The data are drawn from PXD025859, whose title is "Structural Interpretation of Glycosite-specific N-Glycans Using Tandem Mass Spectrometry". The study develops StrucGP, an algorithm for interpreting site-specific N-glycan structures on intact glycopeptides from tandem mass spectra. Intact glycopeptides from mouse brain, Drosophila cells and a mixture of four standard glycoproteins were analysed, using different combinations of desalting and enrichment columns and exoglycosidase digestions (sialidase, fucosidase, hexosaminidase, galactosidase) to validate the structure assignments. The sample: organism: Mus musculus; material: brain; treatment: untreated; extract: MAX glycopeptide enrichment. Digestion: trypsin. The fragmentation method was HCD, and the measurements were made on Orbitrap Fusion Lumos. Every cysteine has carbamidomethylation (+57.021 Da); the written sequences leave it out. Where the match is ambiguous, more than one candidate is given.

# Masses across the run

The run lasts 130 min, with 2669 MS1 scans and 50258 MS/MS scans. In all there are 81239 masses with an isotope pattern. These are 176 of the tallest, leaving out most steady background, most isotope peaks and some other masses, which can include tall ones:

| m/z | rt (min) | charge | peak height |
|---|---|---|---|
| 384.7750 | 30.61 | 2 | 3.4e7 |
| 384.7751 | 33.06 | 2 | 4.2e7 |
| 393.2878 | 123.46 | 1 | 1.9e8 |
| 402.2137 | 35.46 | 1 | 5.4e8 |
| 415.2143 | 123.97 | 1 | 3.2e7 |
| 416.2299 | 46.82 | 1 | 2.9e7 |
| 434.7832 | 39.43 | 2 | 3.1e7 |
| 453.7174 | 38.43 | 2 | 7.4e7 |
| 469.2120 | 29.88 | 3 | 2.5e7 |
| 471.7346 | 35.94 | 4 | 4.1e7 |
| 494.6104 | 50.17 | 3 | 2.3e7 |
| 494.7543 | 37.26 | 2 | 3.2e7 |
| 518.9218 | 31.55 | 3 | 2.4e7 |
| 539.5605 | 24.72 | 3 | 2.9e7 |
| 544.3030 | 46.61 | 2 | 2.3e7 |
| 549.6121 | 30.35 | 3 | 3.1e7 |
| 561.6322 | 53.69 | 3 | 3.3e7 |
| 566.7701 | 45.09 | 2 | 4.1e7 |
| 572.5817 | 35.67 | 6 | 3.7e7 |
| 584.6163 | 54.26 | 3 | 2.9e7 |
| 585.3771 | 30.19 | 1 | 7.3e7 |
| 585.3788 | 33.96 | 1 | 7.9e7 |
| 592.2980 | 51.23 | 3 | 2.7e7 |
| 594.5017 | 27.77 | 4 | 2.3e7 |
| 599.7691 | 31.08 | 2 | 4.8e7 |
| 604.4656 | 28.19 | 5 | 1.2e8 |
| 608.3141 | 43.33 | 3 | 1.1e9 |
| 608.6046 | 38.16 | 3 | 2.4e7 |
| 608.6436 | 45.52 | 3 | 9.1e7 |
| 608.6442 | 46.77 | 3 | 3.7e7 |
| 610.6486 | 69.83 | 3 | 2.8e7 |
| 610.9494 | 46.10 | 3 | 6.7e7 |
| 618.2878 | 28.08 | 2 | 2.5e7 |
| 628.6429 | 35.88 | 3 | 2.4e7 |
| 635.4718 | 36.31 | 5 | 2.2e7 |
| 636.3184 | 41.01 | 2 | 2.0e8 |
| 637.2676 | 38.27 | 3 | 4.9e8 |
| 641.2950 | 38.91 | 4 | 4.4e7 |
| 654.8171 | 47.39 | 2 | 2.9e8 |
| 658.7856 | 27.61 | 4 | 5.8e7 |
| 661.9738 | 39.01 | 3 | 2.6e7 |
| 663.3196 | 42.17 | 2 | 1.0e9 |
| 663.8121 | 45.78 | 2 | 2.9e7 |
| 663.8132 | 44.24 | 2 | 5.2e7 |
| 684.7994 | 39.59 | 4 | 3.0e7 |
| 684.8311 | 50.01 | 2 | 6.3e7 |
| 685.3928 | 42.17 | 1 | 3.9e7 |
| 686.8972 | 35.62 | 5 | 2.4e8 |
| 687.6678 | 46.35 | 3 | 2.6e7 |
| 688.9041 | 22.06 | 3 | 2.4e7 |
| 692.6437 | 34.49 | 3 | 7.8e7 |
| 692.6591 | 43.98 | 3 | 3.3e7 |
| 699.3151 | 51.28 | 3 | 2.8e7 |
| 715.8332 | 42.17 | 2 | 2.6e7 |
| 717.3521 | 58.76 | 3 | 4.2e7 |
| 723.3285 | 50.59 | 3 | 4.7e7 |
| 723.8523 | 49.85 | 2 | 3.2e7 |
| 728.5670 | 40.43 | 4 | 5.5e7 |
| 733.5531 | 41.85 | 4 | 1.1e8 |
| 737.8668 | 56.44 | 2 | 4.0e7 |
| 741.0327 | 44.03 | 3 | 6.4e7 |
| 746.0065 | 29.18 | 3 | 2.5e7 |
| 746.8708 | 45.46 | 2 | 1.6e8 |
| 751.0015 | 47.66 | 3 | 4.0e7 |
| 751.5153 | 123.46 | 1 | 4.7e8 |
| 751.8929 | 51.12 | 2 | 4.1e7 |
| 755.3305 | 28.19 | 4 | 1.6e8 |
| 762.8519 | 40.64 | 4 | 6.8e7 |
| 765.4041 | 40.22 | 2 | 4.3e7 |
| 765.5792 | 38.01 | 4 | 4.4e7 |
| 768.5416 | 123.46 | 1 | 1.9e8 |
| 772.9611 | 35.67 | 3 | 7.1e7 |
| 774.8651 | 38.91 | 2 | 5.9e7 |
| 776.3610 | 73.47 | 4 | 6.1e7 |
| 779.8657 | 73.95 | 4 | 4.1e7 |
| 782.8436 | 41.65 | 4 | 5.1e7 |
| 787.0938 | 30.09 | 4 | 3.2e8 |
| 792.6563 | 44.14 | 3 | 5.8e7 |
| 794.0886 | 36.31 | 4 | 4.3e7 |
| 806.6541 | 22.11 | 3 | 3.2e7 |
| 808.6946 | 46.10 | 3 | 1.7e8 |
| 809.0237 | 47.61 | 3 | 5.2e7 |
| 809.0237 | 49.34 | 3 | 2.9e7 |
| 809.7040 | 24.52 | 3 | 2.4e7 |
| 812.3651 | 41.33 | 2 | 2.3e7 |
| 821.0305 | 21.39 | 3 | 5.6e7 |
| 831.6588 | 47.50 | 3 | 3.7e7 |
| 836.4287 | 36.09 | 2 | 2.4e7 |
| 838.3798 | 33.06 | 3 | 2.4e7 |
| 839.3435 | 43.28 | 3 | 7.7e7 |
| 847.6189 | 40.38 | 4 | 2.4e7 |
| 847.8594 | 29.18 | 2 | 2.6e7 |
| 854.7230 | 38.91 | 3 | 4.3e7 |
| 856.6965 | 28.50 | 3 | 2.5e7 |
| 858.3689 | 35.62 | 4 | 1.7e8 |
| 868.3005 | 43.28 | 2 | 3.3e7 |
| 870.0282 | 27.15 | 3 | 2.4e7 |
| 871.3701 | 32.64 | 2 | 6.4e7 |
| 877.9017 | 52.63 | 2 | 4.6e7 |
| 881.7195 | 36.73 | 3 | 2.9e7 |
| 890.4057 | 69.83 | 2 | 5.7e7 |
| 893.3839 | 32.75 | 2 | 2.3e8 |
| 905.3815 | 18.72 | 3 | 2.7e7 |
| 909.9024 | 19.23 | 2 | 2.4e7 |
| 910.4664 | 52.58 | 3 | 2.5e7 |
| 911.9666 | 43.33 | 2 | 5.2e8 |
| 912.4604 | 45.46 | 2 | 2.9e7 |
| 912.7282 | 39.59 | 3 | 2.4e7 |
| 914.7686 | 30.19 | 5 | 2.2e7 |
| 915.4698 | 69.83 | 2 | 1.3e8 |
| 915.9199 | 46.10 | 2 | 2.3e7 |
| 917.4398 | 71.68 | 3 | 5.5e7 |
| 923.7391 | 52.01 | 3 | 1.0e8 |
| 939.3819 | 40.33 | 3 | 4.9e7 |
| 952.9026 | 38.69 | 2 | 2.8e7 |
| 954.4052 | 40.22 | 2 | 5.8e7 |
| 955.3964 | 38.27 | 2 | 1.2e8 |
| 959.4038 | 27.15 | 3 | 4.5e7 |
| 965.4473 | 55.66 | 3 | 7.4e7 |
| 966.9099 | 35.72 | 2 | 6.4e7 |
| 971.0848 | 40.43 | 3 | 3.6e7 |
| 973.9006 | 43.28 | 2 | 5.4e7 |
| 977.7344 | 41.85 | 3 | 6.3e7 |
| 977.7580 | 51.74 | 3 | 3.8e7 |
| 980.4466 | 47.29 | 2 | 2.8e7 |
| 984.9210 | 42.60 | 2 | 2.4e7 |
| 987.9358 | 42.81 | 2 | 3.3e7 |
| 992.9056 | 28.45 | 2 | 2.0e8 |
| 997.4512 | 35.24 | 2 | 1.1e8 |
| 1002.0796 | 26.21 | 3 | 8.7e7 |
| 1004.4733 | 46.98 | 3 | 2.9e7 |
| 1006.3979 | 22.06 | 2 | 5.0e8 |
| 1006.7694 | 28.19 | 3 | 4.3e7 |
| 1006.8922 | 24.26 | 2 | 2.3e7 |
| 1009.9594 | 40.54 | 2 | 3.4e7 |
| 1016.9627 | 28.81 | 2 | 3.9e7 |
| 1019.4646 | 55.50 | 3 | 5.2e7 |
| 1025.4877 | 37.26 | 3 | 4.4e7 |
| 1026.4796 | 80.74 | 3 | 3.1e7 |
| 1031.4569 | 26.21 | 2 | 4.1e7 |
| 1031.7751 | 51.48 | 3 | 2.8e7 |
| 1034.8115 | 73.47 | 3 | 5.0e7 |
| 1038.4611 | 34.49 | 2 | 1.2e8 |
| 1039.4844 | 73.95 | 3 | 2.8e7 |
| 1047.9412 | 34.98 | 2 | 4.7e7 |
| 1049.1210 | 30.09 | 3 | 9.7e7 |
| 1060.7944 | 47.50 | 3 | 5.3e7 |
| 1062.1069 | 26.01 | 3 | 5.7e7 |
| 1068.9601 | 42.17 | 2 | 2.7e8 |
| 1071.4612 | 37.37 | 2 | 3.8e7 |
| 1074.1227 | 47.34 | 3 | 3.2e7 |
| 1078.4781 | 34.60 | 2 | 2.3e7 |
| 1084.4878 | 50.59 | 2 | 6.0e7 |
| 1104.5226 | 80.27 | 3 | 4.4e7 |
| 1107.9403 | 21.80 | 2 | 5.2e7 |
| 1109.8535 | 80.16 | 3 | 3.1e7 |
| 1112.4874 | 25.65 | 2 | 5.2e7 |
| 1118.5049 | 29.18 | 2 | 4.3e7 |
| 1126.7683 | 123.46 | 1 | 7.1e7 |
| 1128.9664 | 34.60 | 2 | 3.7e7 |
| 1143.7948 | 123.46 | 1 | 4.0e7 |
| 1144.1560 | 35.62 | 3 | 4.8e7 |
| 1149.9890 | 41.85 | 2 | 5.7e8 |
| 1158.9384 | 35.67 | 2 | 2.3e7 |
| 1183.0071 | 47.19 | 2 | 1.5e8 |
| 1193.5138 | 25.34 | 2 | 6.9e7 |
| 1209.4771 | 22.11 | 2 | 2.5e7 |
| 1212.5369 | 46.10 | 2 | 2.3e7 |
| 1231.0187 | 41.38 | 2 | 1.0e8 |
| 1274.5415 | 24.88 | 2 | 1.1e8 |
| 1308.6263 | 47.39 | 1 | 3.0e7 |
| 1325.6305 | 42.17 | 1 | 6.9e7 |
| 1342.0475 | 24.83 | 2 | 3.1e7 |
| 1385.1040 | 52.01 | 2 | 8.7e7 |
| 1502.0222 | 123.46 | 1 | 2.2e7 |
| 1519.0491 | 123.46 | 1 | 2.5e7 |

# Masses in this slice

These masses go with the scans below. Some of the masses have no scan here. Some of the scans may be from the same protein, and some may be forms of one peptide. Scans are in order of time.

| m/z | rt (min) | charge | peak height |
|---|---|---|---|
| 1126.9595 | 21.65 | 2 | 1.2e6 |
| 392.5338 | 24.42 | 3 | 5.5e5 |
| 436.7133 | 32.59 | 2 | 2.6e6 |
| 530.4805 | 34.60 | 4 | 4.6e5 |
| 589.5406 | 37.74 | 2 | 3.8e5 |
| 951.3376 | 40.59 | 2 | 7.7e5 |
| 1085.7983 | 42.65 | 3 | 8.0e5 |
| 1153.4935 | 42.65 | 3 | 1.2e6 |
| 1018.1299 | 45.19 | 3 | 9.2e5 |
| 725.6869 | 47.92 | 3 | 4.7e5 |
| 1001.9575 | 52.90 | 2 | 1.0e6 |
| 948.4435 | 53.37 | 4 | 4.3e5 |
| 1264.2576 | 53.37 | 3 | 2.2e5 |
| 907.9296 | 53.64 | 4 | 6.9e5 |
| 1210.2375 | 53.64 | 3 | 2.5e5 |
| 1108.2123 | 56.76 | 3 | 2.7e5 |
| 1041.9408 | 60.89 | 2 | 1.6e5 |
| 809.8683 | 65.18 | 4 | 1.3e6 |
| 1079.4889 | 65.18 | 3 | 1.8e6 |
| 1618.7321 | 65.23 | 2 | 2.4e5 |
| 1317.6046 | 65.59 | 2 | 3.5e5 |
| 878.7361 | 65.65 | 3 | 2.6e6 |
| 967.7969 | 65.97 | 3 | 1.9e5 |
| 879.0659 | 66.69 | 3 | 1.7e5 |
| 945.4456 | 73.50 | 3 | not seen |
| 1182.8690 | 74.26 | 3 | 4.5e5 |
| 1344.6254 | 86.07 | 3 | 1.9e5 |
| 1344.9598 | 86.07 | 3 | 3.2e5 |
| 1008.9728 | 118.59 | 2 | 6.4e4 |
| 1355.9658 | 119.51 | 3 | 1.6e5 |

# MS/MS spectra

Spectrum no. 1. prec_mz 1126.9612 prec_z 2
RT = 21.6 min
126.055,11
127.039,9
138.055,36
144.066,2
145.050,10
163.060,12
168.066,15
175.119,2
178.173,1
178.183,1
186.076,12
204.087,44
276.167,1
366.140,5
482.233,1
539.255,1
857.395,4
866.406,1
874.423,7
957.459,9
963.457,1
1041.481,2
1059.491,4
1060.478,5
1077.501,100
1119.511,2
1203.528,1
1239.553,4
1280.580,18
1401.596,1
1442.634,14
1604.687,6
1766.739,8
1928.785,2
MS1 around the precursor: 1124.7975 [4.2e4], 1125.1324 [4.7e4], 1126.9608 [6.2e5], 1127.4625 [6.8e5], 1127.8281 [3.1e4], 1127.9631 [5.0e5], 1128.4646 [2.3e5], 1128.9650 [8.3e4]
Candidates:
1) NPCNITR carrying about 1378 Da of N-glycan of unsettled composition 0.90
Protein: ADP-ribosyl cyclase/cyclic ADP-ribose hydrolase 1 (Cd38, P56528)
Peak assignments:
- 138.055: oxonium HexNAc fragment
- 144.066: oxonium HexNAc fragment
- 168.066: oxonium HexNAc-2H2O
- 175.119: y1
- 186.076: oxonium HexNAc-H2O
- 204.087: oxonium HexNAc
- 276.167: y2
- 366.140: oxonium HexHexNAc
- 539.255: Y1++
- 874.423: Y0
- 1077.501: Y1
- 1280.580: Y2
- 1442.634: Y3
- 1604.687: Y4
- 1766.739: Y5

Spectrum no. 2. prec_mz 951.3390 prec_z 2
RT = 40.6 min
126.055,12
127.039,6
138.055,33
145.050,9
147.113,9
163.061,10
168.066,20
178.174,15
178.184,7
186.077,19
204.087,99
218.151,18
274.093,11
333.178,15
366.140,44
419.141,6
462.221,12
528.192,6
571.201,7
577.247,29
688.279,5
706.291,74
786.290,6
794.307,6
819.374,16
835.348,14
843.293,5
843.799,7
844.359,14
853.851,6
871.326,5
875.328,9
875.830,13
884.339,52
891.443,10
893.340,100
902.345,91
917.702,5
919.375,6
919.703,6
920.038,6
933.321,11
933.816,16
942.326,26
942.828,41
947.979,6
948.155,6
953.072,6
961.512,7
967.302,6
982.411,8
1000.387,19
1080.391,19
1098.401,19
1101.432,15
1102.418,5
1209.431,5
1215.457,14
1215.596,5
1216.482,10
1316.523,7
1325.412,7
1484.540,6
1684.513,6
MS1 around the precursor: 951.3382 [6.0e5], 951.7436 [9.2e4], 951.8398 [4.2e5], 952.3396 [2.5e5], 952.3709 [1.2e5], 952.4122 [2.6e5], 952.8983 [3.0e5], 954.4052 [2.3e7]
Candidates:
1) ESSDS(ph)TNTT(ph)IEDEDAK 0.70
2) ESSDS(ph)TNT(ph)TIEDEDAK 0.15
3) ESS(ph)DSTNTT(ph)IEDEDAK 0.05
Too few site-determining ions to place the modification firmly.
Protein: Calcium/calmodulin-dependent protein kinase type II subunit beta (Camk2b, P28652)
Peak assignments for the first candidate:
- 147.113: y1
- 218.151: y2
- 333.178: y3
- 419.141: b4
- 462.221: y4
- 577.247: y5
- 688.279: y6-H2O
- 706.291: y6
- 794.307: y14-H3PO4++
- 819.374: y7
- 843.293: y14++
- 843.799: y14++ isotope
- 902.345: parent-H3PO4++
- 942.326: parent-H2O++
- 942.828: parent-NH3++
- 1000.387: y8
- 1098.401: b10-H3PO4
- 1101.432: y9
- 1316.523: y11
- 1325.412: b11
- 1684.513: b14

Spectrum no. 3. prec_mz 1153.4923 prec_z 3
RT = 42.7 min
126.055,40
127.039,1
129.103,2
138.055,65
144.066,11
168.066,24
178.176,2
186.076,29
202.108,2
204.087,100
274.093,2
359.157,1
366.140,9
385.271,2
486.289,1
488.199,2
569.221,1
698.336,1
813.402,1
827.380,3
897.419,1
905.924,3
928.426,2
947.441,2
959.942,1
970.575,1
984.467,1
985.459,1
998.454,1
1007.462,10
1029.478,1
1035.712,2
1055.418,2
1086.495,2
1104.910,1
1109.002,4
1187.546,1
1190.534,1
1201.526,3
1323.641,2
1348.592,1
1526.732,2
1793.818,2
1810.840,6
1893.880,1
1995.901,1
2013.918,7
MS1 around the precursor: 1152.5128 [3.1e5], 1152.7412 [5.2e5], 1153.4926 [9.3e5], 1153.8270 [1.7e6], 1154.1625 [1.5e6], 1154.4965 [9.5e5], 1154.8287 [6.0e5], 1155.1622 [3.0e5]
Candidates:
1) KDDEPLETTGDFNTTK, glycosylated (about 1648 Da of glycan, composition uncertain) 0.90
Protein: Embigin (Emb, P21995)
Peak assignments:
- 129.103: y1-H2O
- 138.055: oxonium HexNAc fragment
- 144.066: oxonium HexNAc fragment
- 168.066: oxonium HexNAc-2H2O
- 186.076: oxonium HexNAc-H2O
- 204.087: oxonium HexNAc
- 359.157: b3
- 366.140: oxonium HexHexNAc
- 488.199: b4
- 698.336: b6
- 827.380: b7
- 905.924: Y0++
- 928.426: b8
- 984.467: y9
- 1007.462: Y1++
- 1029.478: b9
- 1086.495: b10
- 1109.002: Y2++
- 1201.526: b11
- 1323.641: y12
- 1348.592: b12
- 1810.840: Y0
- 2013.918: Y1

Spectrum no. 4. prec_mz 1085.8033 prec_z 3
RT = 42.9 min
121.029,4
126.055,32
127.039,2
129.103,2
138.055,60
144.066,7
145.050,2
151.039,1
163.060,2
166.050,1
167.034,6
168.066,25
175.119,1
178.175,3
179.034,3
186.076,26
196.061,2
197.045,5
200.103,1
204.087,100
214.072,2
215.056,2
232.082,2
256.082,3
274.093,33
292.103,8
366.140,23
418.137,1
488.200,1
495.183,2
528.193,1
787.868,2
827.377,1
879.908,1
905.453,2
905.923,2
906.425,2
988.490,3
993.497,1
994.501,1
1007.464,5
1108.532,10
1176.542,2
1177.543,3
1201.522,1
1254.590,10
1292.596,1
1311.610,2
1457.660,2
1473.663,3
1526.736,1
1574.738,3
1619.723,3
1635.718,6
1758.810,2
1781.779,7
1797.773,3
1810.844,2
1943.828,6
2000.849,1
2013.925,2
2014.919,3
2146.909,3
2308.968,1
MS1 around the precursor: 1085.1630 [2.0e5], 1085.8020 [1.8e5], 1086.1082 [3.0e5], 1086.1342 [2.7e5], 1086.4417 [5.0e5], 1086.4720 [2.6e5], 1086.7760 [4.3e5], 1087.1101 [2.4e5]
Candidates:
1) KDDEPLETTGDFNTTK, glycosylated (about 1445 Da of glycan, composition uncertain) 0.90
Protein: Embigin (Emb, P21995)
Peak assignments:
- 129.103: y1-H2O
- 138.055: oxonium HexNAc fragment
- 144.066: oxonium HexNAc fragment
- 168.066: oxonium HexNAc-2H2O
- 186.076: oxonium HexNAc-H2O
- 204.087: oxonium HexNAc
- 366.140: oxonium HexHexNAc
- 488.200: b4
- 528.193: oxonium Hex2HexNAc
- 827.377: b7
- 905.923: Y0++
- 906.425: Y0++ isotope
- 1007.464: Y1++
- 1201.522: b11
- 1810.844: Y0
- 2013.925: Y1
- 2014.919: Y1 isotope

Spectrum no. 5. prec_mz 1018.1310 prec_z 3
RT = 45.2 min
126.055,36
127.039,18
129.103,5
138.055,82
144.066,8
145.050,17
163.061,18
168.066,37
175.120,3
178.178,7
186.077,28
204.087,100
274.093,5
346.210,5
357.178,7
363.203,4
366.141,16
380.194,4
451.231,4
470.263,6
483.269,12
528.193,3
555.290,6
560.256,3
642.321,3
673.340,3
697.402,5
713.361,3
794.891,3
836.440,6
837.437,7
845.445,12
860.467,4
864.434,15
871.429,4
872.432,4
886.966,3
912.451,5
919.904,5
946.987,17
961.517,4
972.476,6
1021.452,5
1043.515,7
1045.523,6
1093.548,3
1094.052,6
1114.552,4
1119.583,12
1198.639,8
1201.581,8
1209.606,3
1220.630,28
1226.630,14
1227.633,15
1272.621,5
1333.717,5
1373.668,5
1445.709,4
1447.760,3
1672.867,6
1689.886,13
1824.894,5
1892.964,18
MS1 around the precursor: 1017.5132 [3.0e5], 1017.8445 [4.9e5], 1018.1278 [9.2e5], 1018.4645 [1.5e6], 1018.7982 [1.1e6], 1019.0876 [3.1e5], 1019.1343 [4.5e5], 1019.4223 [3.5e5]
Candidates:
1) LENITTGTYTIHAQK, glycosylated (about 1362 Da of glycan, composition uncertain) 0.90
Protein: BOS complex subunit NOMO1 (Nomo1, Q6GQT9) (or a close relative)
Peak assignments:
- 129.103: y1-H2O
- 138.055: oxonium HexNAc fragment
- 144.066: oxonium HexNAc fragment
- 168.066: oxonium HexNAc-2H2O
- 186.077: oxonium HexNAc-H2O
- 204.087: oxonium HexNAc
- 346.210: y3
- 357.178: b3
- 366.141: oxonium HexHexNAc
- 470.263: b4
- 483.269: y4
- 528.193: oxonium Hex2HexNAc
- 697.402: y6
- 845.445: Y0++
- 860.467: y7
- 946.987: Y1++
- 961.517: y8
- 1119.583: y10
- 1220.630: y11
- 1333.717: y12
- 1447.760: y13
- 1689.886: Y0
- 1892.964: Y1

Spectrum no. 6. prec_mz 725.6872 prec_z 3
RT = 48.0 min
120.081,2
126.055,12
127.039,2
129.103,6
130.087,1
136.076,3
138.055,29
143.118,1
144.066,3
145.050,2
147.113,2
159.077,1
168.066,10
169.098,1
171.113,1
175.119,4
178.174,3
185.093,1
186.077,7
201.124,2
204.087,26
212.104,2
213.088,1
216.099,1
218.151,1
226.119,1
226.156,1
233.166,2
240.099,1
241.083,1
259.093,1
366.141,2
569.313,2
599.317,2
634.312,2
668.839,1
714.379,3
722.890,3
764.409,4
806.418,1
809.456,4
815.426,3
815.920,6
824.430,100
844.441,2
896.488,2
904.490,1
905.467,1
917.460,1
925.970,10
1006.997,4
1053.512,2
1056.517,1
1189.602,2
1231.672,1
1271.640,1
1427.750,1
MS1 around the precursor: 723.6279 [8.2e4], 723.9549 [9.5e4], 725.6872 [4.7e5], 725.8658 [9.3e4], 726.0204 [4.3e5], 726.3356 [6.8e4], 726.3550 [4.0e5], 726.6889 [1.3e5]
Candidates: no peptide assigned

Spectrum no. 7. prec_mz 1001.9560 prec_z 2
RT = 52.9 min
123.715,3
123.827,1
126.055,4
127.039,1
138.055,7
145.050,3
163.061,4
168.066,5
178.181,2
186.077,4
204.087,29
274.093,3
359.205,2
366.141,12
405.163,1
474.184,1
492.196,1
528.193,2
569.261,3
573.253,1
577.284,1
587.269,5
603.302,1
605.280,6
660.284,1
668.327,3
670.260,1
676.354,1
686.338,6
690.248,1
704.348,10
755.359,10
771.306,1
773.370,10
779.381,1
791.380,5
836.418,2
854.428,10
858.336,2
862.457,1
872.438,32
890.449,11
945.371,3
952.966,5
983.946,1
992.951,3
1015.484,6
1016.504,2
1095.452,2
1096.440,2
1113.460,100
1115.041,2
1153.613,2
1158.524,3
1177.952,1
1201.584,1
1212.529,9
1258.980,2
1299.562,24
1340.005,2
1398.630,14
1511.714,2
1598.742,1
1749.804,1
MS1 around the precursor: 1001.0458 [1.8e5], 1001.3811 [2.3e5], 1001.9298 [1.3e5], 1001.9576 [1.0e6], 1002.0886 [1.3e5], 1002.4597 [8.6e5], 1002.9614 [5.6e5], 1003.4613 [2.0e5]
Candidates:
1) TSSESIVSVPASSTSGS(ph)PSR 0.75
2) TSSESIVSVPASSTS(ph)GSPSR 0.15
Too few site-determining ions to place the modification firmly.
Protein: Actin-binding LIM protein 2 (Ablim2, Q8BL65)
Peak assignments for the first candidate:
- 359.205: y3
- 405.163: b4
- 474.184: b5-H2O
- 492.196: b5
- 577.284: a6
- 587.269: b6-H2O
- 605.280: b6
- 670.260: y6
- 676.354: a7
- 686.338: b7-H2O
- 704.348: b7
- 771.306: y7
- 773.370: b8-H2O
- 791.380: b8
- 858.336: y8
- 862.457: a9
- 872.438: b9-H2O
- 890.449: b9
- 945.371: y9
- 952.966: parent-H3PO4++
- 992.951: parent-H2O++
- 1015.484: y11-H3PO4
- 1095.452: y11-H2O
- 1096.440: y11-NH3
- 1113.460: y11
- 1201.584: y13-H3PO4
- 1212.529: y12
- 1299.562: y13
- 1398.630: y14
- 1511.714: y15
- 1598.742: y16

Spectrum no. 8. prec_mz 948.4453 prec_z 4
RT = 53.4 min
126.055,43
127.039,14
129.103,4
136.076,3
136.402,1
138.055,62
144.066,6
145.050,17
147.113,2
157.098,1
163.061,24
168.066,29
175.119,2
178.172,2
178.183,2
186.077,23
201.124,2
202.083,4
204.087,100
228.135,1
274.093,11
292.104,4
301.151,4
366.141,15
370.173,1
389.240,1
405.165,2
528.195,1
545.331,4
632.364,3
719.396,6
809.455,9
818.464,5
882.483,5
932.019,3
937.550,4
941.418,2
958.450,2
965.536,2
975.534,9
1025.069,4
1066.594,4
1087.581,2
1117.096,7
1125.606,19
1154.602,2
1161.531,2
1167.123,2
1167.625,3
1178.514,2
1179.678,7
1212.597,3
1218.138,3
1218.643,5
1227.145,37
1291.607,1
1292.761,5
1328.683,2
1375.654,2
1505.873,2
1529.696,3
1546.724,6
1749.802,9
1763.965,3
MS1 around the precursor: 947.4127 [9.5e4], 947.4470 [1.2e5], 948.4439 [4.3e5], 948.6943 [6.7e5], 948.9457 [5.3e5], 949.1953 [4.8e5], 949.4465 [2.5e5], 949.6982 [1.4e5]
Candidates:
1) SNVSVEENVILEKPSHVELK carrying about 1541 Da of N-glycan of unsettled composition 0.90
Protein: Embigin (Emb, P21995)
Peak assignments:
- 129.103: y1-H2O
- 138.055: oxonium HexNAc fragment
- 144.066: oxonium HexNAc fragment
- 147.113: y1
- 168.066: oxonium HexNAc-2H2O
- 186.077: oxonium HexNAc-H2O
- 202.083: b2
- 204.087: oxonium HexNAc
- 301.151: b3
- 366.141: oxonium HexHexNAc
- 370.173: b4-H2O
- 389.240: y3
- 528.195: oxonium Hex2HexNAc
- 809.455: y7
- 882.483: y15++
- 932.019: y16++
- 937.550: y8
- 941.418: b9-NH3
- 958.450: b9
- 975.534: y17++
- 1025.069: y18++
- 1066.594: y9
- 1125.606: Y0++
- 1179.678: y10
- 1227.145: Y1++
- 1292.761: y11
- 1328.683: Y2++
- 1505.873: y13
- 1763.965: y15

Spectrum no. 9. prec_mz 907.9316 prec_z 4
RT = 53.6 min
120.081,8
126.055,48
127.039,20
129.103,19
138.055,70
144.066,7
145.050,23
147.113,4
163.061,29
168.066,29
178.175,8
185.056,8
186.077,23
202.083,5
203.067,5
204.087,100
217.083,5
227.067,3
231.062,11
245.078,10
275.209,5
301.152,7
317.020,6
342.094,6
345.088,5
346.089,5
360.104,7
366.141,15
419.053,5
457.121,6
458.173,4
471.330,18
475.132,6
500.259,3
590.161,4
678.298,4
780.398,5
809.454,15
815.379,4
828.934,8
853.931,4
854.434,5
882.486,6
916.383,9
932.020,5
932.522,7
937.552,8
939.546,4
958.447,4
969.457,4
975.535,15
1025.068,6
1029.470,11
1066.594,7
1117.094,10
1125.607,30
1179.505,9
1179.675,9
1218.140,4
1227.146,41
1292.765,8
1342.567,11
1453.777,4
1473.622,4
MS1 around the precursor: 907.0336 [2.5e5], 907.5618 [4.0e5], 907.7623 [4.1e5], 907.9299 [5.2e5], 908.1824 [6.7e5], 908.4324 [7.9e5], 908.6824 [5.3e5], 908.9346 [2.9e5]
Candidates:
1) SNVSVEENVILEKPSHVELK plus an N-glycan near 1379 Da; its composition is open 0.90
Protein: Embigin (Emb, P21995)
Peak assignments:
- 129.103: y1-H2O
- 138.055: oxonium HexNAc fragment
- 144.066: oxonium HexNAc fragment
- 147.113: y1
- 168.066: oxonium HexNAc-2H2O
- 185.056: b2-NH3
- 186.077: oxonium HexNAc-H2O
- 202.083: b2
- 204.087: oxonium HexNAc
- 301.152: b3
- 366.141: oxonium HexHexNAc
- 809.454: y7
- 882.486: y15++
- 932.020: y16++
- 932.522: y16++ isotope
- 937.552: y8
- 958.447: b9
- 975.535: y17++
- 1025.068: y18++
- 1066.594: y9
- 1125.607: Y0++
- 1179.675: y10
- 1227.146: Y1++
- 1292.765: y11

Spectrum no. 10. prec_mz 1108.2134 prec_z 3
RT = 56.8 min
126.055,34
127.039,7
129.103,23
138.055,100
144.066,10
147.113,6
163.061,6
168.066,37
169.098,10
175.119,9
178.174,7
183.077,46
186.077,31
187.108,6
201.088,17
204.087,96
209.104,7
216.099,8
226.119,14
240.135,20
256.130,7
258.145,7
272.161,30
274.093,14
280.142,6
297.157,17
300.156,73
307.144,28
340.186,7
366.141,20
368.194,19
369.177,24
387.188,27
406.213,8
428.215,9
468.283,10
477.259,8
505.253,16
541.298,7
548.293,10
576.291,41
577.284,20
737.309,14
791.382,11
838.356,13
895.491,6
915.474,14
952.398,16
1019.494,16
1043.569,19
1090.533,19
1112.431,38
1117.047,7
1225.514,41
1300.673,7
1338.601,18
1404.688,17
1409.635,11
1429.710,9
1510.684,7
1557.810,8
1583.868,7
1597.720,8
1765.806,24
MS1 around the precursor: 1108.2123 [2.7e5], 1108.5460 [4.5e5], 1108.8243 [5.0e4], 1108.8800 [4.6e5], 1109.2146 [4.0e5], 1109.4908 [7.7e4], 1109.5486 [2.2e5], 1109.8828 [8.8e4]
Candidates:
1) (ac)-SAVSQPQAAHAPLEKPASTAILCNTCGNVCK 0.99
Protein: Actin-binding LIM protein 2 (Ablim2, Q8BL65)
Peak assignments:
- 129.103: y1-H2O
- 147.113: y1
- 169.098: AP internal
- 183.077: b2-H2O
- 187.108: VS internal
- 201.088: b2
- 209.104: AH internal
- 216.099: SQ internal
- 226.119: QP internal
- 240.135: EK-H2O internal
- 256.130: PAS internal
- 258.145: EK internal
- 272.161: a3
- 280.142: AAH internal
- 297.157: PQA internal
- 300.156: b3
- 307.144: y2
- 340.186: PLE internal
- 368.194: PQAA internal
- 369.177: b4-H2O
- 387.188: b4
- 406.213: y3
- 428.215: PASTA internal
- 468.283: PLEK internal
- 505.253: PQAAH internal
- 541.298: PASTAI internal
- 576.291: PQAAHA internal
- 737.309: y6
- 838.356: y7
- 952.398: y8
- 1019.494: b10
- 1090.533: b11
- 1112.431: y9
- 1117.047: y20++
- 1225.514: y10
- 1300.673: b13
- 1338.601: y11
- 1404.688: y26++
- 1409.635: y12
- 1429.710: b14
- 1510.684: y13
- 1557.810: b15
- 1597.720: y14
- 1765.806: y16

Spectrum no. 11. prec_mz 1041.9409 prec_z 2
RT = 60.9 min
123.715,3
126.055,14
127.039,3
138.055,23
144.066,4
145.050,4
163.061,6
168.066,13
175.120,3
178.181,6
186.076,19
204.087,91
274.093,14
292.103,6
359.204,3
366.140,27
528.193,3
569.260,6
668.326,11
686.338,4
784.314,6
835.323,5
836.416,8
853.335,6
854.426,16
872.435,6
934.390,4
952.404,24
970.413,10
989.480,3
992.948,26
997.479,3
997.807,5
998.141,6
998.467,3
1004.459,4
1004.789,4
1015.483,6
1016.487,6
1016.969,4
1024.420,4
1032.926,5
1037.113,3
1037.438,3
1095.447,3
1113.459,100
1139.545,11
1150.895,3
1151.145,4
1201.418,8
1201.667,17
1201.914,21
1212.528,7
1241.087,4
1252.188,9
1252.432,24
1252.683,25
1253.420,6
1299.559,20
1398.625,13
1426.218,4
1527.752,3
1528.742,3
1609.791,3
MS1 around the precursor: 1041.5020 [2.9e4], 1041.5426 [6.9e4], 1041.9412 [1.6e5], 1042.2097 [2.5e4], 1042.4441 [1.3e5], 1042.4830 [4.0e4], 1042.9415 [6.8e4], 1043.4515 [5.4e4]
Candidates:
1) T(ph)SSESIVSVPASSTSGS(ph)PSR 0.20
2) TS(ph)SESIVSVPASSTSGS(ph)PSR 0.15
3) TSS(ph)ESIVSVPASSTSGS(ph)PSR 0.10
4) TSSES(ph)IVSVPASSTSGS(ph)PSR 0.05
Too few site-determining ions to place the modification firmly.
Protein: Actin-binding LIM protein 2 (Ablim2, Q8BL65), if the peptide is right
Peak assignments for the first candidate:
- 175.120: y1
- 359.204: y3
- 686.338: b7-H3PO4
- 784.314: b7
- 853.335: b8-H2O
- 872.435: b9-H3PO4
- 952.404: b9-H2O
- 970.413: b9
- 992.948: parent-H3PO4++
- 1015.483: y11-H3PO4
- 1016.487: y11-H3PO4 isotope
- 1032.926: parent-H2O++
- 1095.447: y11-H2O
- 1113.459: y11
- 1212.528: y12
- 1299.559: y13
- 1398.625: y14

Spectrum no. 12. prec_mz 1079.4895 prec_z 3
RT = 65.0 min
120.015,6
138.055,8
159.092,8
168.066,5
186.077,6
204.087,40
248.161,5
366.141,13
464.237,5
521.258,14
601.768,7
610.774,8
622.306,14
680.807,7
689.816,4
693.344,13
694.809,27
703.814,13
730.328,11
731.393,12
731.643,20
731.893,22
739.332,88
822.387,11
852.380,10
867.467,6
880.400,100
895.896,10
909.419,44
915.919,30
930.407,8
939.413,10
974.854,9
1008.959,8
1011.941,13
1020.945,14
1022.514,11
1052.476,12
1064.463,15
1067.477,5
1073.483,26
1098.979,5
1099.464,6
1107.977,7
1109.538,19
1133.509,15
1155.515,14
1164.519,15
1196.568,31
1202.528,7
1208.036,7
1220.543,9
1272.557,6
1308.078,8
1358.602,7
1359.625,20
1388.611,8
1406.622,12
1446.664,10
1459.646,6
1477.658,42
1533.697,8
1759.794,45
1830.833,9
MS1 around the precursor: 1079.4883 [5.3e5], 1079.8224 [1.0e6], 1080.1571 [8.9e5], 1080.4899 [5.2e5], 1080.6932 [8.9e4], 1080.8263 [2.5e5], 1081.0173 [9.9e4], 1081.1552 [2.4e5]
Candidates:
1) EHEHVVECISWAPESSYSSISEATGSETK 0.98
Protein: Platelet-activating factor acetylhydrolase IB subunit beta (Pafah1b1, P63005)
Peak assignments:
- 159.092: immonium W
- 248.161: y2
- 464.237: y4
- 521.258: y5
- 601.768: b10-H2O++
- 610.774: b10++
- 622.306: y6
- 693.344: y7
- 694.809: b11-H2O++
- 703.814: b11++
- 730.328: b12-H2O++
- 739.332: b12++
- 822.387: y8
- 852.380: b14++
- 880.400: y17++
- 895.896: b15++
- 909.419: y9
- 915.919: y18++
- 930.407: b16-H2O++
- 939.413: b16++
- 1008.959: y19++
- 1011.941: b17-H2O++
- 1020.945: b17++
- 1052.476: y20++
- 1064.463: b18++
- 1073.483: parent-H2O+++
- 1098.979: b19-H2O++
- 1107.977: b19++
- 1109.538: y11
- 1133.509: b9
- 1155.515: b20-H2O++
- 1164.519: b20++
- 1196.568: y12
- 1202.528: b10-H2O
- 1208.036: b21++
- 1220.543: b10
- 1272.557: b22++
- 1308.078: b23++
- 1358.602: b24++
- 1359.625: y13
- 1388.611: b11-H2O
- 1406.622: b11
- 1446.664: y14
- 1459.646: b12-H2O
- 1477.658: b12
- 1533.697: y15
- 1759.794: y17
- 1830.833: y18

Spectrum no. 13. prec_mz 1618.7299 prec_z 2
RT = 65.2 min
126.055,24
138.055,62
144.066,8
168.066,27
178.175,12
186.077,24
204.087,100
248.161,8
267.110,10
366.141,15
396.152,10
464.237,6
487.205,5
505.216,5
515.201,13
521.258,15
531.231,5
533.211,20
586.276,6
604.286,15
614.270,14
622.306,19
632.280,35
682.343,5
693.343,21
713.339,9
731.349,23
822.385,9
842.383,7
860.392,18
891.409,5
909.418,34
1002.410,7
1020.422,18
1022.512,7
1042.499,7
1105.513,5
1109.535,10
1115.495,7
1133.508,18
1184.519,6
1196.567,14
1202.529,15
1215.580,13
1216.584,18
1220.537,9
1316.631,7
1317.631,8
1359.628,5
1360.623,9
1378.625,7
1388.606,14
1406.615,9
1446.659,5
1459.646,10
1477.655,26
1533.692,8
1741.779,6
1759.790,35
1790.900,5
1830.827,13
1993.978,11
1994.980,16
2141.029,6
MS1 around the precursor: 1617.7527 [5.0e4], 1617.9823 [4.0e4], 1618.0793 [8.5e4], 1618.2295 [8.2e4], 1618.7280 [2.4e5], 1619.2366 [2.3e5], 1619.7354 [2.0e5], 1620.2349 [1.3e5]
The same neutral mass as scan 12, in a different charge state and at about the same time. Recurring here: scan 12's y9, y11, y12, y13, y14, y15, y17 and y18.
Candidates:
1) EHEHVVECISWAPESSYSSISEATGSETK 0.99
Protein: Platelet-activating factor acetylhydrolase IB subunit beta (Pafah1b1, P63005)
Peak assignments:
- 248.161: y2
- 267.110: b2
- 396.152: b3
- 464.237: y4
- 505.216: a4
- 515.201: b4-H2O
- 521.258: y5
- 533.211: b4
- 604.286: a5
- 614.270: b5-H2O
- 622.306: y6
- 632.280: b5
- 693.343: y7
- 713.339: b6-H2O
- 731.349: b6
- 822.385: y8
- 842.383: b7-H2O
- 860.392: b7
- 891.409: y9-H2O
- 909.418: y9
- 1002.410: b8-H2O
- 1020.422: b8
- 1105.513: a9
- 1109.535: y11
- 1115.495: b9-H2O
- 1133.508: b9
- 1196.567: y12
- 1202.529: b10-H2O
- 1220.537: b10
- 1359.628: y13
- 1378.625: a11
- 1388.606: b11-H2O
- 1406.615: b11
- 1446.659: y14
- 1459.646: b12-H2O
- 1477.655: b12
- 1533.692: y15
- 1741.779: y17-H2O
- 1759.790: y17
- 1830.827: y18

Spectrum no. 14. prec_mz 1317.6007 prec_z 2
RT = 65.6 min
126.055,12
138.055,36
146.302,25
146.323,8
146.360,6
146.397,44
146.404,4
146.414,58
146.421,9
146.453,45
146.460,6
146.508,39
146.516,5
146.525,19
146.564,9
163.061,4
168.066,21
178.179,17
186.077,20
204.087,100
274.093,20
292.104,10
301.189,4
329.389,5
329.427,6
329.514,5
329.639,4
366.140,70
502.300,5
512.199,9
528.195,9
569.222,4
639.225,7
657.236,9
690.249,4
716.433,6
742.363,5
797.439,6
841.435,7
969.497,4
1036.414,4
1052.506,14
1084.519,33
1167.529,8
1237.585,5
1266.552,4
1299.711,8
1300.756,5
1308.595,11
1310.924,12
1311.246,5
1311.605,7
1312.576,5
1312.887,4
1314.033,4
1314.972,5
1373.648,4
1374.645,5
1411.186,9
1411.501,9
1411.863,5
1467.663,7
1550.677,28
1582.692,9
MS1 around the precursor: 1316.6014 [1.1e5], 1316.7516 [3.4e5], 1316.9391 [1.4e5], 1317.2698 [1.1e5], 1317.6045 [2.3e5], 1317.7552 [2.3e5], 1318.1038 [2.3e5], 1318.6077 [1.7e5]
Candidates:
1) ALAEEVEVQDGPNDDGEMFMRPGK 0.90
Protein: Cytochrome c1, heme protein, mitochondrial (Cyc1, Q9D0M3)
Peak assignments:
- 301.189: y3
- 742.363: b7
- 841.435: b8
- 969.497: b9
- 1052.506: y9
- 1084.519: b10
- 1167.529: y10
- 1308.595: parent-H2O++
- 1467.663: b14
- 1550.677: y14
- 1582.692: b15

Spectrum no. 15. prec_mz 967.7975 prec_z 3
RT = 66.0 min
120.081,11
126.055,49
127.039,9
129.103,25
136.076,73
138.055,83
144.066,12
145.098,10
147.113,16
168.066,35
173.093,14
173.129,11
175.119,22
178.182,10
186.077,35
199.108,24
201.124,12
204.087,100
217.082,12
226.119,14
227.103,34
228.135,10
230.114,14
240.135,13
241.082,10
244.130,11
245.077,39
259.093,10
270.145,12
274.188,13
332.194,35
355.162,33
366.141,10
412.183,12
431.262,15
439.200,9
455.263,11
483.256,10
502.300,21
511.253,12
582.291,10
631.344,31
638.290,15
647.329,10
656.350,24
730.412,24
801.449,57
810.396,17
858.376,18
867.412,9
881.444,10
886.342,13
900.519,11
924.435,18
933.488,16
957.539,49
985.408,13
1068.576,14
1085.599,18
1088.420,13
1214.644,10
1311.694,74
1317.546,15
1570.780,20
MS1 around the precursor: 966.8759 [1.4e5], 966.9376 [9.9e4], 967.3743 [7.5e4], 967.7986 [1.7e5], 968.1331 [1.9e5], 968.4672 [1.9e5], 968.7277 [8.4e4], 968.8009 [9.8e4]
Candidates:
1) TAYSCYGTVSSLNGEPEQGVAVEAVGQK 0.90
Protein: BOS complex subunit NOMO1 (Nomo1, Q6GQT9)
Peak assignments:
- 129.103: y1-H2O
- 136.076: immonium Y
- 145.098: a2
- 147.113: y1
- 173.093: b2
- 228.135: GVA internal
- 332.194: y3
- 355.162: PEQ internal
- 412.183: PEQG internal
- 431.262: y4
- 502.300: y5
- 511.253: PEQGV internal
- 582.291: PEQGVA internal
- 631.344: y6
- 656.350: y13++
- 730.412: y7
- 801.449: y8
- 886.342: b8-H2O
- 900.519: y9
- 957.539: y10
- 985.408: b9-H2O
- 1068.576: y11-NH3
- 1085.599: y11
- 1214.644: y12
- 1311.694: y13

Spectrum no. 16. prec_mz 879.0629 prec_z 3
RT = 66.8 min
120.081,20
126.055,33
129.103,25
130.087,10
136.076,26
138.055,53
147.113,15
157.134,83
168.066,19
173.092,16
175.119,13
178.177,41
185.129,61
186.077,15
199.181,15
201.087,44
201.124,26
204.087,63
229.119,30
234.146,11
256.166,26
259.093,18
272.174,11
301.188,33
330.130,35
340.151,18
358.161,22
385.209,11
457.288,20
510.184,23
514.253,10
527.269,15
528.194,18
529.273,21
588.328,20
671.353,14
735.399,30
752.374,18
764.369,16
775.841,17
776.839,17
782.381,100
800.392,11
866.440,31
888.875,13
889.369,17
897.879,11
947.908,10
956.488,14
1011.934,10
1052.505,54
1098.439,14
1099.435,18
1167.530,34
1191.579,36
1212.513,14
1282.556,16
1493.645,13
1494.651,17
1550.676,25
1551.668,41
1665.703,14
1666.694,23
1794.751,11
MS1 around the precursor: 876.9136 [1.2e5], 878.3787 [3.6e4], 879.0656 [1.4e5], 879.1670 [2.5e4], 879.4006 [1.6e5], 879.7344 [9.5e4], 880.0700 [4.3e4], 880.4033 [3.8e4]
Relative to scan 14, the neutral mass is about 0.98 Da heavier. The peaks in common include scan 14's y3, y9, y10 and y14.
Candidates:
1) ALAEEVEVQ(deam)DGPNDDGEMFMRPGK 0.95
Protein: Cytochrome c1, heme protein, mitochondrial (Cyc1, Q9D0M3)
Peak assignments:
- 120.081: immonium F
- 129.103: y1-H2O
- 130.087: y1-NH3
- 147.113: y1
- 157.134: a2
- 185.129: b2
- 256.166: b3
- 301.188: y3
- 330.130: AEE internal
- 340.151: EEV-H2O internal
- 358.161: EEV internal
- 385.209: b4
- 457.288: y4
- 514.253: b5
- 588.328: y5
- 735.399: y6
- 775.841: y14++
- 866.440: y7
- 888.875: y16-H2O++
- 889.369: y16-NH3++
- 897.879: y16++
- 1011.934: y18++
- 1052.505: y9
- 1167.530: y10
- 1282.556: y11
- 1493.645: y13
- 1494.651: y13 isotope
- 1550.676: y14
- 1551.668: y14 isotope
- 1665.703: y15
- 1666.694: y15 isotope
- 1794.751: y16

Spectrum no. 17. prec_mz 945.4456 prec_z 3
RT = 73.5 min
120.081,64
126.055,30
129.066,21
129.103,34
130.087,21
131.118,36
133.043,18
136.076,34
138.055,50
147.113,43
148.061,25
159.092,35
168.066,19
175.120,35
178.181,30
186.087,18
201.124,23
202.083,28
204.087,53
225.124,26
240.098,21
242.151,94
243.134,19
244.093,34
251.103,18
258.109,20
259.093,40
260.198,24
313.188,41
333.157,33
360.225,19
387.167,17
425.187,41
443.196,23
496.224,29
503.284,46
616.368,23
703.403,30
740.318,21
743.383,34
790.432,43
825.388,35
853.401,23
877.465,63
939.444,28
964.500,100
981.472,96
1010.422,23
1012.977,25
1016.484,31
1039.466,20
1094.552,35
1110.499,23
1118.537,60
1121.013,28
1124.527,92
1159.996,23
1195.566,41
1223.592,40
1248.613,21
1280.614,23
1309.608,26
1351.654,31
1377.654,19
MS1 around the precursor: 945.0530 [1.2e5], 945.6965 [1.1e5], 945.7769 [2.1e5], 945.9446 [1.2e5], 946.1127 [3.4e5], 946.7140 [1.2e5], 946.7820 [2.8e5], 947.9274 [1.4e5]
Candidates:
1) LQAWVMHDIEGASSNACSSSSLNELK 0.99
Protein: ADP-ribosyl cyclase/cyclic ADP-ribose hydrolase 1 (Cd38, P56528)
Peak assignments:
- 129.066: GA internal
- 129.103: y1-H2O
- 130.087: y1-NH3
- 133.043: immonium C(cam)
- 147.113: y1
- 159.092: immonium W
- 186.087: NA internal
- 201.124: SL internal
- 202.083: SN internal
- 225.124: b2-NH3
- 240.098: EGA-H2O internal
- 242.151: b2
- 243.134: IE internal
- 244.093: NE internal
- 258.109: EGA internal
- 260.198: y2
- 313.188: b3
- 503.284: y4
- 616.368: y5
- 703.403: y6
- 790.432: y7
- 877.465: y8
- 939.444: parent-H2O+++
- 964.500: y9
- 981.472: b8
- 1094.552: b9
- 1124.527: y10
- 1195.566: y11
- 1223.592: b10
- 1280.614: b11
- 1309.608: y12
- 1351.654: b12

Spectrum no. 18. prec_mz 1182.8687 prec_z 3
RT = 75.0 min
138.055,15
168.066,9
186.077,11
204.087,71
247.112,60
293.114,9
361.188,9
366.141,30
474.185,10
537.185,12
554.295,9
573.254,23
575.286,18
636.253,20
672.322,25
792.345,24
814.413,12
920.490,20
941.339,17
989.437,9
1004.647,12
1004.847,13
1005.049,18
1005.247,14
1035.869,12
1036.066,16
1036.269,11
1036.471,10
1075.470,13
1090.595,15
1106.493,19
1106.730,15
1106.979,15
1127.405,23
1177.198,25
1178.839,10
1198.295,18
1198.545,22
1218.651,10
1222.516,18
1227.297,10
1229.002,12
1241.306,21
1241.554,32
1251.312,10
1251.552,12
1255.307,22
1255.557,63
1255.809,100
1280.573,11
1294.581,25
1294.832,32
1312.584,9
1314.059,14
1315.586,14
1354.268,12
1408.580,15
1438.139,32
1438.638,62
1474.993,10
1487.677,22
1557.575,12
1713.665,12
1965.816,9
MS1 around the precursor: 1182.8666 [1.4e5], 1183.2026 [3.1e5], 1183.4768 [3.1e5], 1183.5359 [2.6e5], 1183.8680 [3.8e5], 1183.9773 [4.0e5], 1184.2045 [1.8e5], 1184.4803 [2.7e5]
Candidates:
1) TEDQVVSCDFNSNSHSSTFDAGAGIALNDNFVK 0.60
Protein: Glyceraldehyde-3-phosphate dehydrogenase (Gapdh, P16858), if the peptide is right
Peak assignments:
- 474.185: b4
- 573.254: b5
- 672.322: b6
- 920.490: y8
- 1090.595: y10
- 1177.198: parent-NH3+++
- 1218.651: y12
- 1229.002: b23++
- 1314.059: b25++
- 1438.139: y27++
- 1438.638: y27++ isotope
- 1487.677: y28++

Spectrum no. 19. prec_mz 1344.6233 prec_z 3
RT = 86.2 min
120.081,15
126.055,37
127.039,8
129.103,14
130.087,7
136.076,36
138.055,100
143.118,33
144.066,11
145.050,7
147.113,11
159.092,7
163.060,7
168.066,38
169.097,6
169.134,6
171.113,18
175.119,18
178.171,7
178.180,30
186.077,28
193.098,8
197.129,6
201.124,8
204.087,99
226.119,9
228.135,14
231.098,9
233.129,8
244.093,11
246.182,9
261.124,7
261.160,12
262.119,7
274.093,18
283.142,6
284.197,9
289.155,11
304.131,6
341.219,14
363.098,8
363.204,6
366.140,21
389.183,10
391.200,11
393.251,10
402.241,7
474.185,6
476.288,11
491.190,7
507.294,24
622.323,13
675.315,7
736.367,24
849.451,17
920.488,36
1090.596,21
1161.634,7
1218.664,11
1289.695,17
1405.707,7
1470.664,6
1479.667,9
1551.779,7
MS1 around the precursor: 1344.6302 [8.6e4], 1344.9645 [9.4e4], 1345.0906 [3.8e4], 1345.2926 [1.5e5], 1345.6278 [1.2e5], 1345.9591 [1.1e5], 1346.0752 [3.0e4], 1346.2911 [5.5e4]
Candidates: no reliable match

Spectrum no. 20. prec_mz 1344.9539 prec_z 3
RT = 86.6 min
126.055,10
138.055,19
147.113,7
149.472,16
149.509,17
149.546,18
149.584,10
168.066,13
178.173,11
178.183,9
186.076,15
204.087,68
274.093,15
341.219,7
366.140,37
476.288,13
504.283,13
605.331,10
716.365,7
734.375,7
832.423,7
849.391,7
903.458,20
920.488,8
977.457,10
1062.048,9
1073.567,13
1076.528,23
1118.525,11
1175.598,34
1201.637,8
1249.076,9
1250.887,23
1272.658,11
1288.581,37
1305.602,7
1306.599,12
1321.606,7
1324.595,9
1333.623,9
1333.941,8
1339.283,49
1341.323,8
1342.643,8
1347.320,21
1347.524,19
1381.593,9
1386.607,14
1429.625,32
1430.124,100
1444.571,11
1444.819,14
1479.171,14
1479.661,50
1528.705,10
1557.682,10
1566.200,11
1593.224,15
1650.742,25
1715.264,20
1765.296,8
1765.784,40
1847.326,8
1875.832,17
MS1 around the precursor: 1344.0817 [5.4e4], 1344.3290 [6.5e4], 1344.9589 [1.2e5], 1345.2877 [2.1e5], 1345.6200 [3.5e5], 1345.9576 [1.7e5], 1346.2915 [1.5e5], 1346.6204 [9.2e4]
Candidates:
1) GILGYTEDQVVSCDFNSNSHSSTFDAGAGIALN(-nh3)DNFVK 0.20
2) GILGYTEDQVVSCDFNSNSHSSTFDAGAGIALNDN(-nh3)FVK 0.20
Too few site-determining ions to place the modification firmly.
Protein: Glyceraldehyde-3-phosphate dehydrogenase (Gapdh, P16858), if the peptide is right
Peak assignments for the first candidate:
- 147.113: y1
- 341.219: b4
- 476.288: a5
- 504.283: b5
- 605.331: b6
- 716.365: b7-H2O
- 734.375: b7
- 832.423: y7
- 903.458: y8
- 977.457: b9
- 1073.567: y10
- 1076.528: b10
- 1175.598: b11
- 1201.637: y12
- 1272.658: y13
- 1339.283: parent-NH3+++
- 1429.625: y27++
- 1430.124: y27++ isotope
- 1479.171: y28++
- 1528.705: y29++
- 1765.296: y33++

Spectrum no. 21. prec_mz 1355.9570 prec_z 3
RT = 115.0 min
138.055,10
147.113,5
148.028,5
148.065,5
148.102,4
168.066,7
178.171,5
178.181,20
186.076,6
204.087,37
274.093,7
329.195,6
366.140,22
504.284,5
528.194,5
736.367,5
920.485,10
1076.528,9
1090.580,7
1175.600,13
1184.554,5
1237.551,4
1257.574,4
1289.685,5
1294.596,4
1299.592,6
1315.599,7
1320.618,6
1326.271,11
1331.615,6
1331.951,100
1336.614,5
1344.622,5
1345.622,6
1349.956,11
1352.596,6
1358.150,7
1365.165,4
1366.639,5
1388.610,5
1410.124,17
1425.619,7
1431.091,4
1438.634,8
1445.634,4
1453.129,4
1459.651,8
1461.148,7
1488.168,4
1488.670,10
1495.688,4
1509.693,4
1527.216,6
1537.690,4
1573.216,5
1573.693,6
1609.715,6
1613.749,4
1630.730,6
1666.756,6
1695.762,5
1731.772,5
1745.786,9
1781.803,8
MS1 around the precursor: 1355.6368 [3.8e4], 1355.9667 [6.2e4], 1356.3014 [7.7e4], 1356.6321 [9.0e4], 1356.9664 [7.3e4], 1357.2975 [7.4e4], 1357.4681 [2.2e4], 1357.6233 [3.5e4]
Candidates:
1) GILGYTEDQVVSCDFNSNSH(ox)SSTFDAGAGIALNDNFVK 0.30
Protein: Glyceraldehyde-3-phosphate dehydrogenase (Gapdh, P16858), if the peptide is right
Peak assignments:
- 147.113: y1
- 504.284: b5
- 736.367: y6
- 920.485: y8
- 1076.528: b10
- 1090.580: y10
- 1175.600: b11
- 1289.685: y13
- 1349.956: parent-H2O+++
- 1453.129: b27++
- 1495.688: y28++
- 1509.693: a14
- 1537.690: b14
- 1573.693: b30++
- 1666.756: y31++
- 1781.803: y33++

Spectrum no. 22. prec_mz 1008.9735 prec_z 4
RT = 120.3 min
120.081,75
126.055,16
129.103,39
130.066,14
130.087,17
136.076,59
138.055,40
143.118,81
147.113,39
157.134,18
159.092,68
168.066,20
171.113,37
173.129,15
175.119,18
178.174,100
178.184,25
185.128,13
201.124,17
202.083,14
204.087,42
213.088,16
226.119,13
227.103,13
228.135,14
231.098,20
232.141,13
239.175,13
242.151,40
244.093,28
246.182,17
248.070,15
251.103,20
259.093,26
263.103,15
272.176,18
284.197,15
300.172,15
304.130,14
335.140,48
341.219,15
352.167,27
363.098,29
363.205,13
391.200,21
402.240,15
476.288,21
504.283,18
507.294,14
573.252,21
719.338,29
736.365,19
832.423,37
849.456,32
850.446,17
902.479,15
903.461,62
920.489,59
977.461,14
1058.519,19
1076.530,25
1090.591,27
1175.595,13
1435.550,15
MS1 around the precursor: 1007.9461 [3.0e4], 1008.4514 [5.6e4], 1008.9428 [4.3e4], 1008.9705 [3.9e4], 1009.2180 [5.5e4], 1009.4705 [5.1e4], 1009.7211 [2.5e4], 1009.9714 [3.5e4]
Candidates: unidentified

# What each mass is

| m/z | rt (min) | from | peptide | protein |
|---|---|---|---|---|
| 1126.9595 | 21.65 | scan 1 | NPCNITR plus an N-glycan near 1378 Da; its composition is open | Cd38 |
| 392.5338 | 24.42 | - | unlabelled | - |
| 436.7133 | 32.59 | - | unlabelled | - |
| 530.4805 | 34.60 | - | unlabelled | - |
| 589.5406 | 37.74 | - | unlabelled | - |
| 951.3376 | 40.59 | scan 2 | ESSDS(ph)TNTT(ph)IEDEDAK (site uncertain) | Camk2b |
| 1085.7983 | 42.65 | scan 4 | KDDEPLETTGDFNTTK, glycosylated (about 1445 Da of glycan, composition uncertain) | Emb |
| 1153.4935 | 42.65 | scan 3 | KDDEPLETTGDFNTTK, glycosylated (about 1648 Da of glycan, composition uncertain) | Emb |
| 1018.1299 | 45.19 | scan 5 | LENITTGTYTIHAQK, glycosylated (about 1362 Da of glycan, composition uncertain) | Nomo1 (or a close relative) |
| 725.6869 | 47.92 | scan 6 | unlabelled | - |
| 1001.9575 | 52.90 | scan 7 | TSSESIVSVPASSTSGS(ph)PSR (site uncertain) | Ablim2 |
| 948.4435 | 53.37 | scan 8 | SNVSVEENVILEKPSHVELK with an N-glycan of about 1541 Da, composition not settled | Emb |
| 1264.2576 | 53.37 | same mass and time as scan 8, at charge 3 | SNVSVEENVILEKPSHVELK, glycosylated (about 1541 Da of glycan, composition uncertain) | Emb |
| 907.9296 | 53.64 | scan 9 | SNVSVEENVILEKPSHVELK plus an N-glycan near 1379 Da; its composition is open | Emb |
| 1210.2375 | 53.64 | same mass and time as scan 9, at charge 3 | SNVSVEENVILEKPSHVELK, glycosylated (about 1379 Da of glycan, composition uncertain) | Emb |
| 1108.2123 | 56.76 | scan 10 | (ac)-SAVSQPQAAHAPLEKPASTAILCNTCGNVCK | Ablim2 |
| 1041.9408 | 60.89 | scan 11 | T(ph)SSESIVSVPASSTSGS(ph)PSR (only a guess) | Ablim2, if the peptide is right |
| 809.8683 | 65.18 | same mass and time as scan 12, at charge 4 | EHEHVVECISWAPESSYSSISEATGSETK | Pafah1b1 |
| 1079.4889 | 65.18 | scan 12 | EHEHVVECISWAPESSYSSISEATGSETK | Pafah1b1 |
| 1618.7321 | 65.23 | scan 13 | EHEHVVECISWAPESSYSSISEATGSETK | Pafah1b1 |
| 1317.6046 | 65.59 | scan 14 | ALAEEVEVQDGPNDDGEMFMRPGK | Cyc1 |
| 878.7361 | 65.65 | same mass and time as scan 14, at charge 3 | ALAEEVEVQDGPNDDGEMFMRPGK | Cyc1 |
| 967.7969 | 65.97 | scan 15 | TAYSCYGTVSSLNGEPEQGVAVEAVGQK | Nomo1 |
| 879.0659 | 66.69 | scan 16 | ALAEEVEVQ(deam)DGPNDDGEMFMRPGK | Cyc1 |
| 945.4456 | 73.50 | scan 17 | LQAWVMHDIEGASSNACSSSSLNELK | Cd38 |
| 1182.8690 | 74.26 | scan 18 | TEDQVVSCDFNSNSHSSTFDAGAGIALNDNFVK (uncertain) | Gapdh, if the peptide is right |
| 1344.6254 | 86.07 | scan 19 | unlabelled | - |
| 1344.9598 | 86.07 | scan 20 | GILGYTEDQVVSCDFNSNSHSSTFDAGAGIALN(-nh3)DNFVK (only a guess) | Gapdh, if the peptide is right |
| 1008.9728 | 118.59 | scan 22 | unlabelled | - |
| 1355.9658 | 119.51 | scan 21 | GILGYTEDQVVSCDFNSNSH(ox)SSTFDAGAGIALNDNFVK (only a guess) | Gapdh, if the peptide is right |

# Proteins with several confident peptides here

- Scans 1 and 17: 2 peptides of ADP-ribosyl cyclase/cyclic ADP-ribose hydrolase 1 (Cd38, P56528). These scans cover residues 101-107 and 242-267 of its 304 residues.
- Scans 3, 4, 8 and 9: 2 peptides of Embigin (Emb, P21995). These scans cover residues 69-88 and 106-121 of its 330 residues.
- Scans 5 and 15: 2 peptides of BOS complex subunit NOMO1 (Nomo1, Q6GQT9). These scans cover residues 359-373 and 951-978 of its 1214 residues. 1 of the peptides could also come from a close relative.
- Scans 7 and 10: 2 peptides of Actin-binding LIM protein 2 (Ablim2, Q8BL65). These scans cover residues 2-32 and 278-297 of its 612 residues. Scan 11 may belong here too.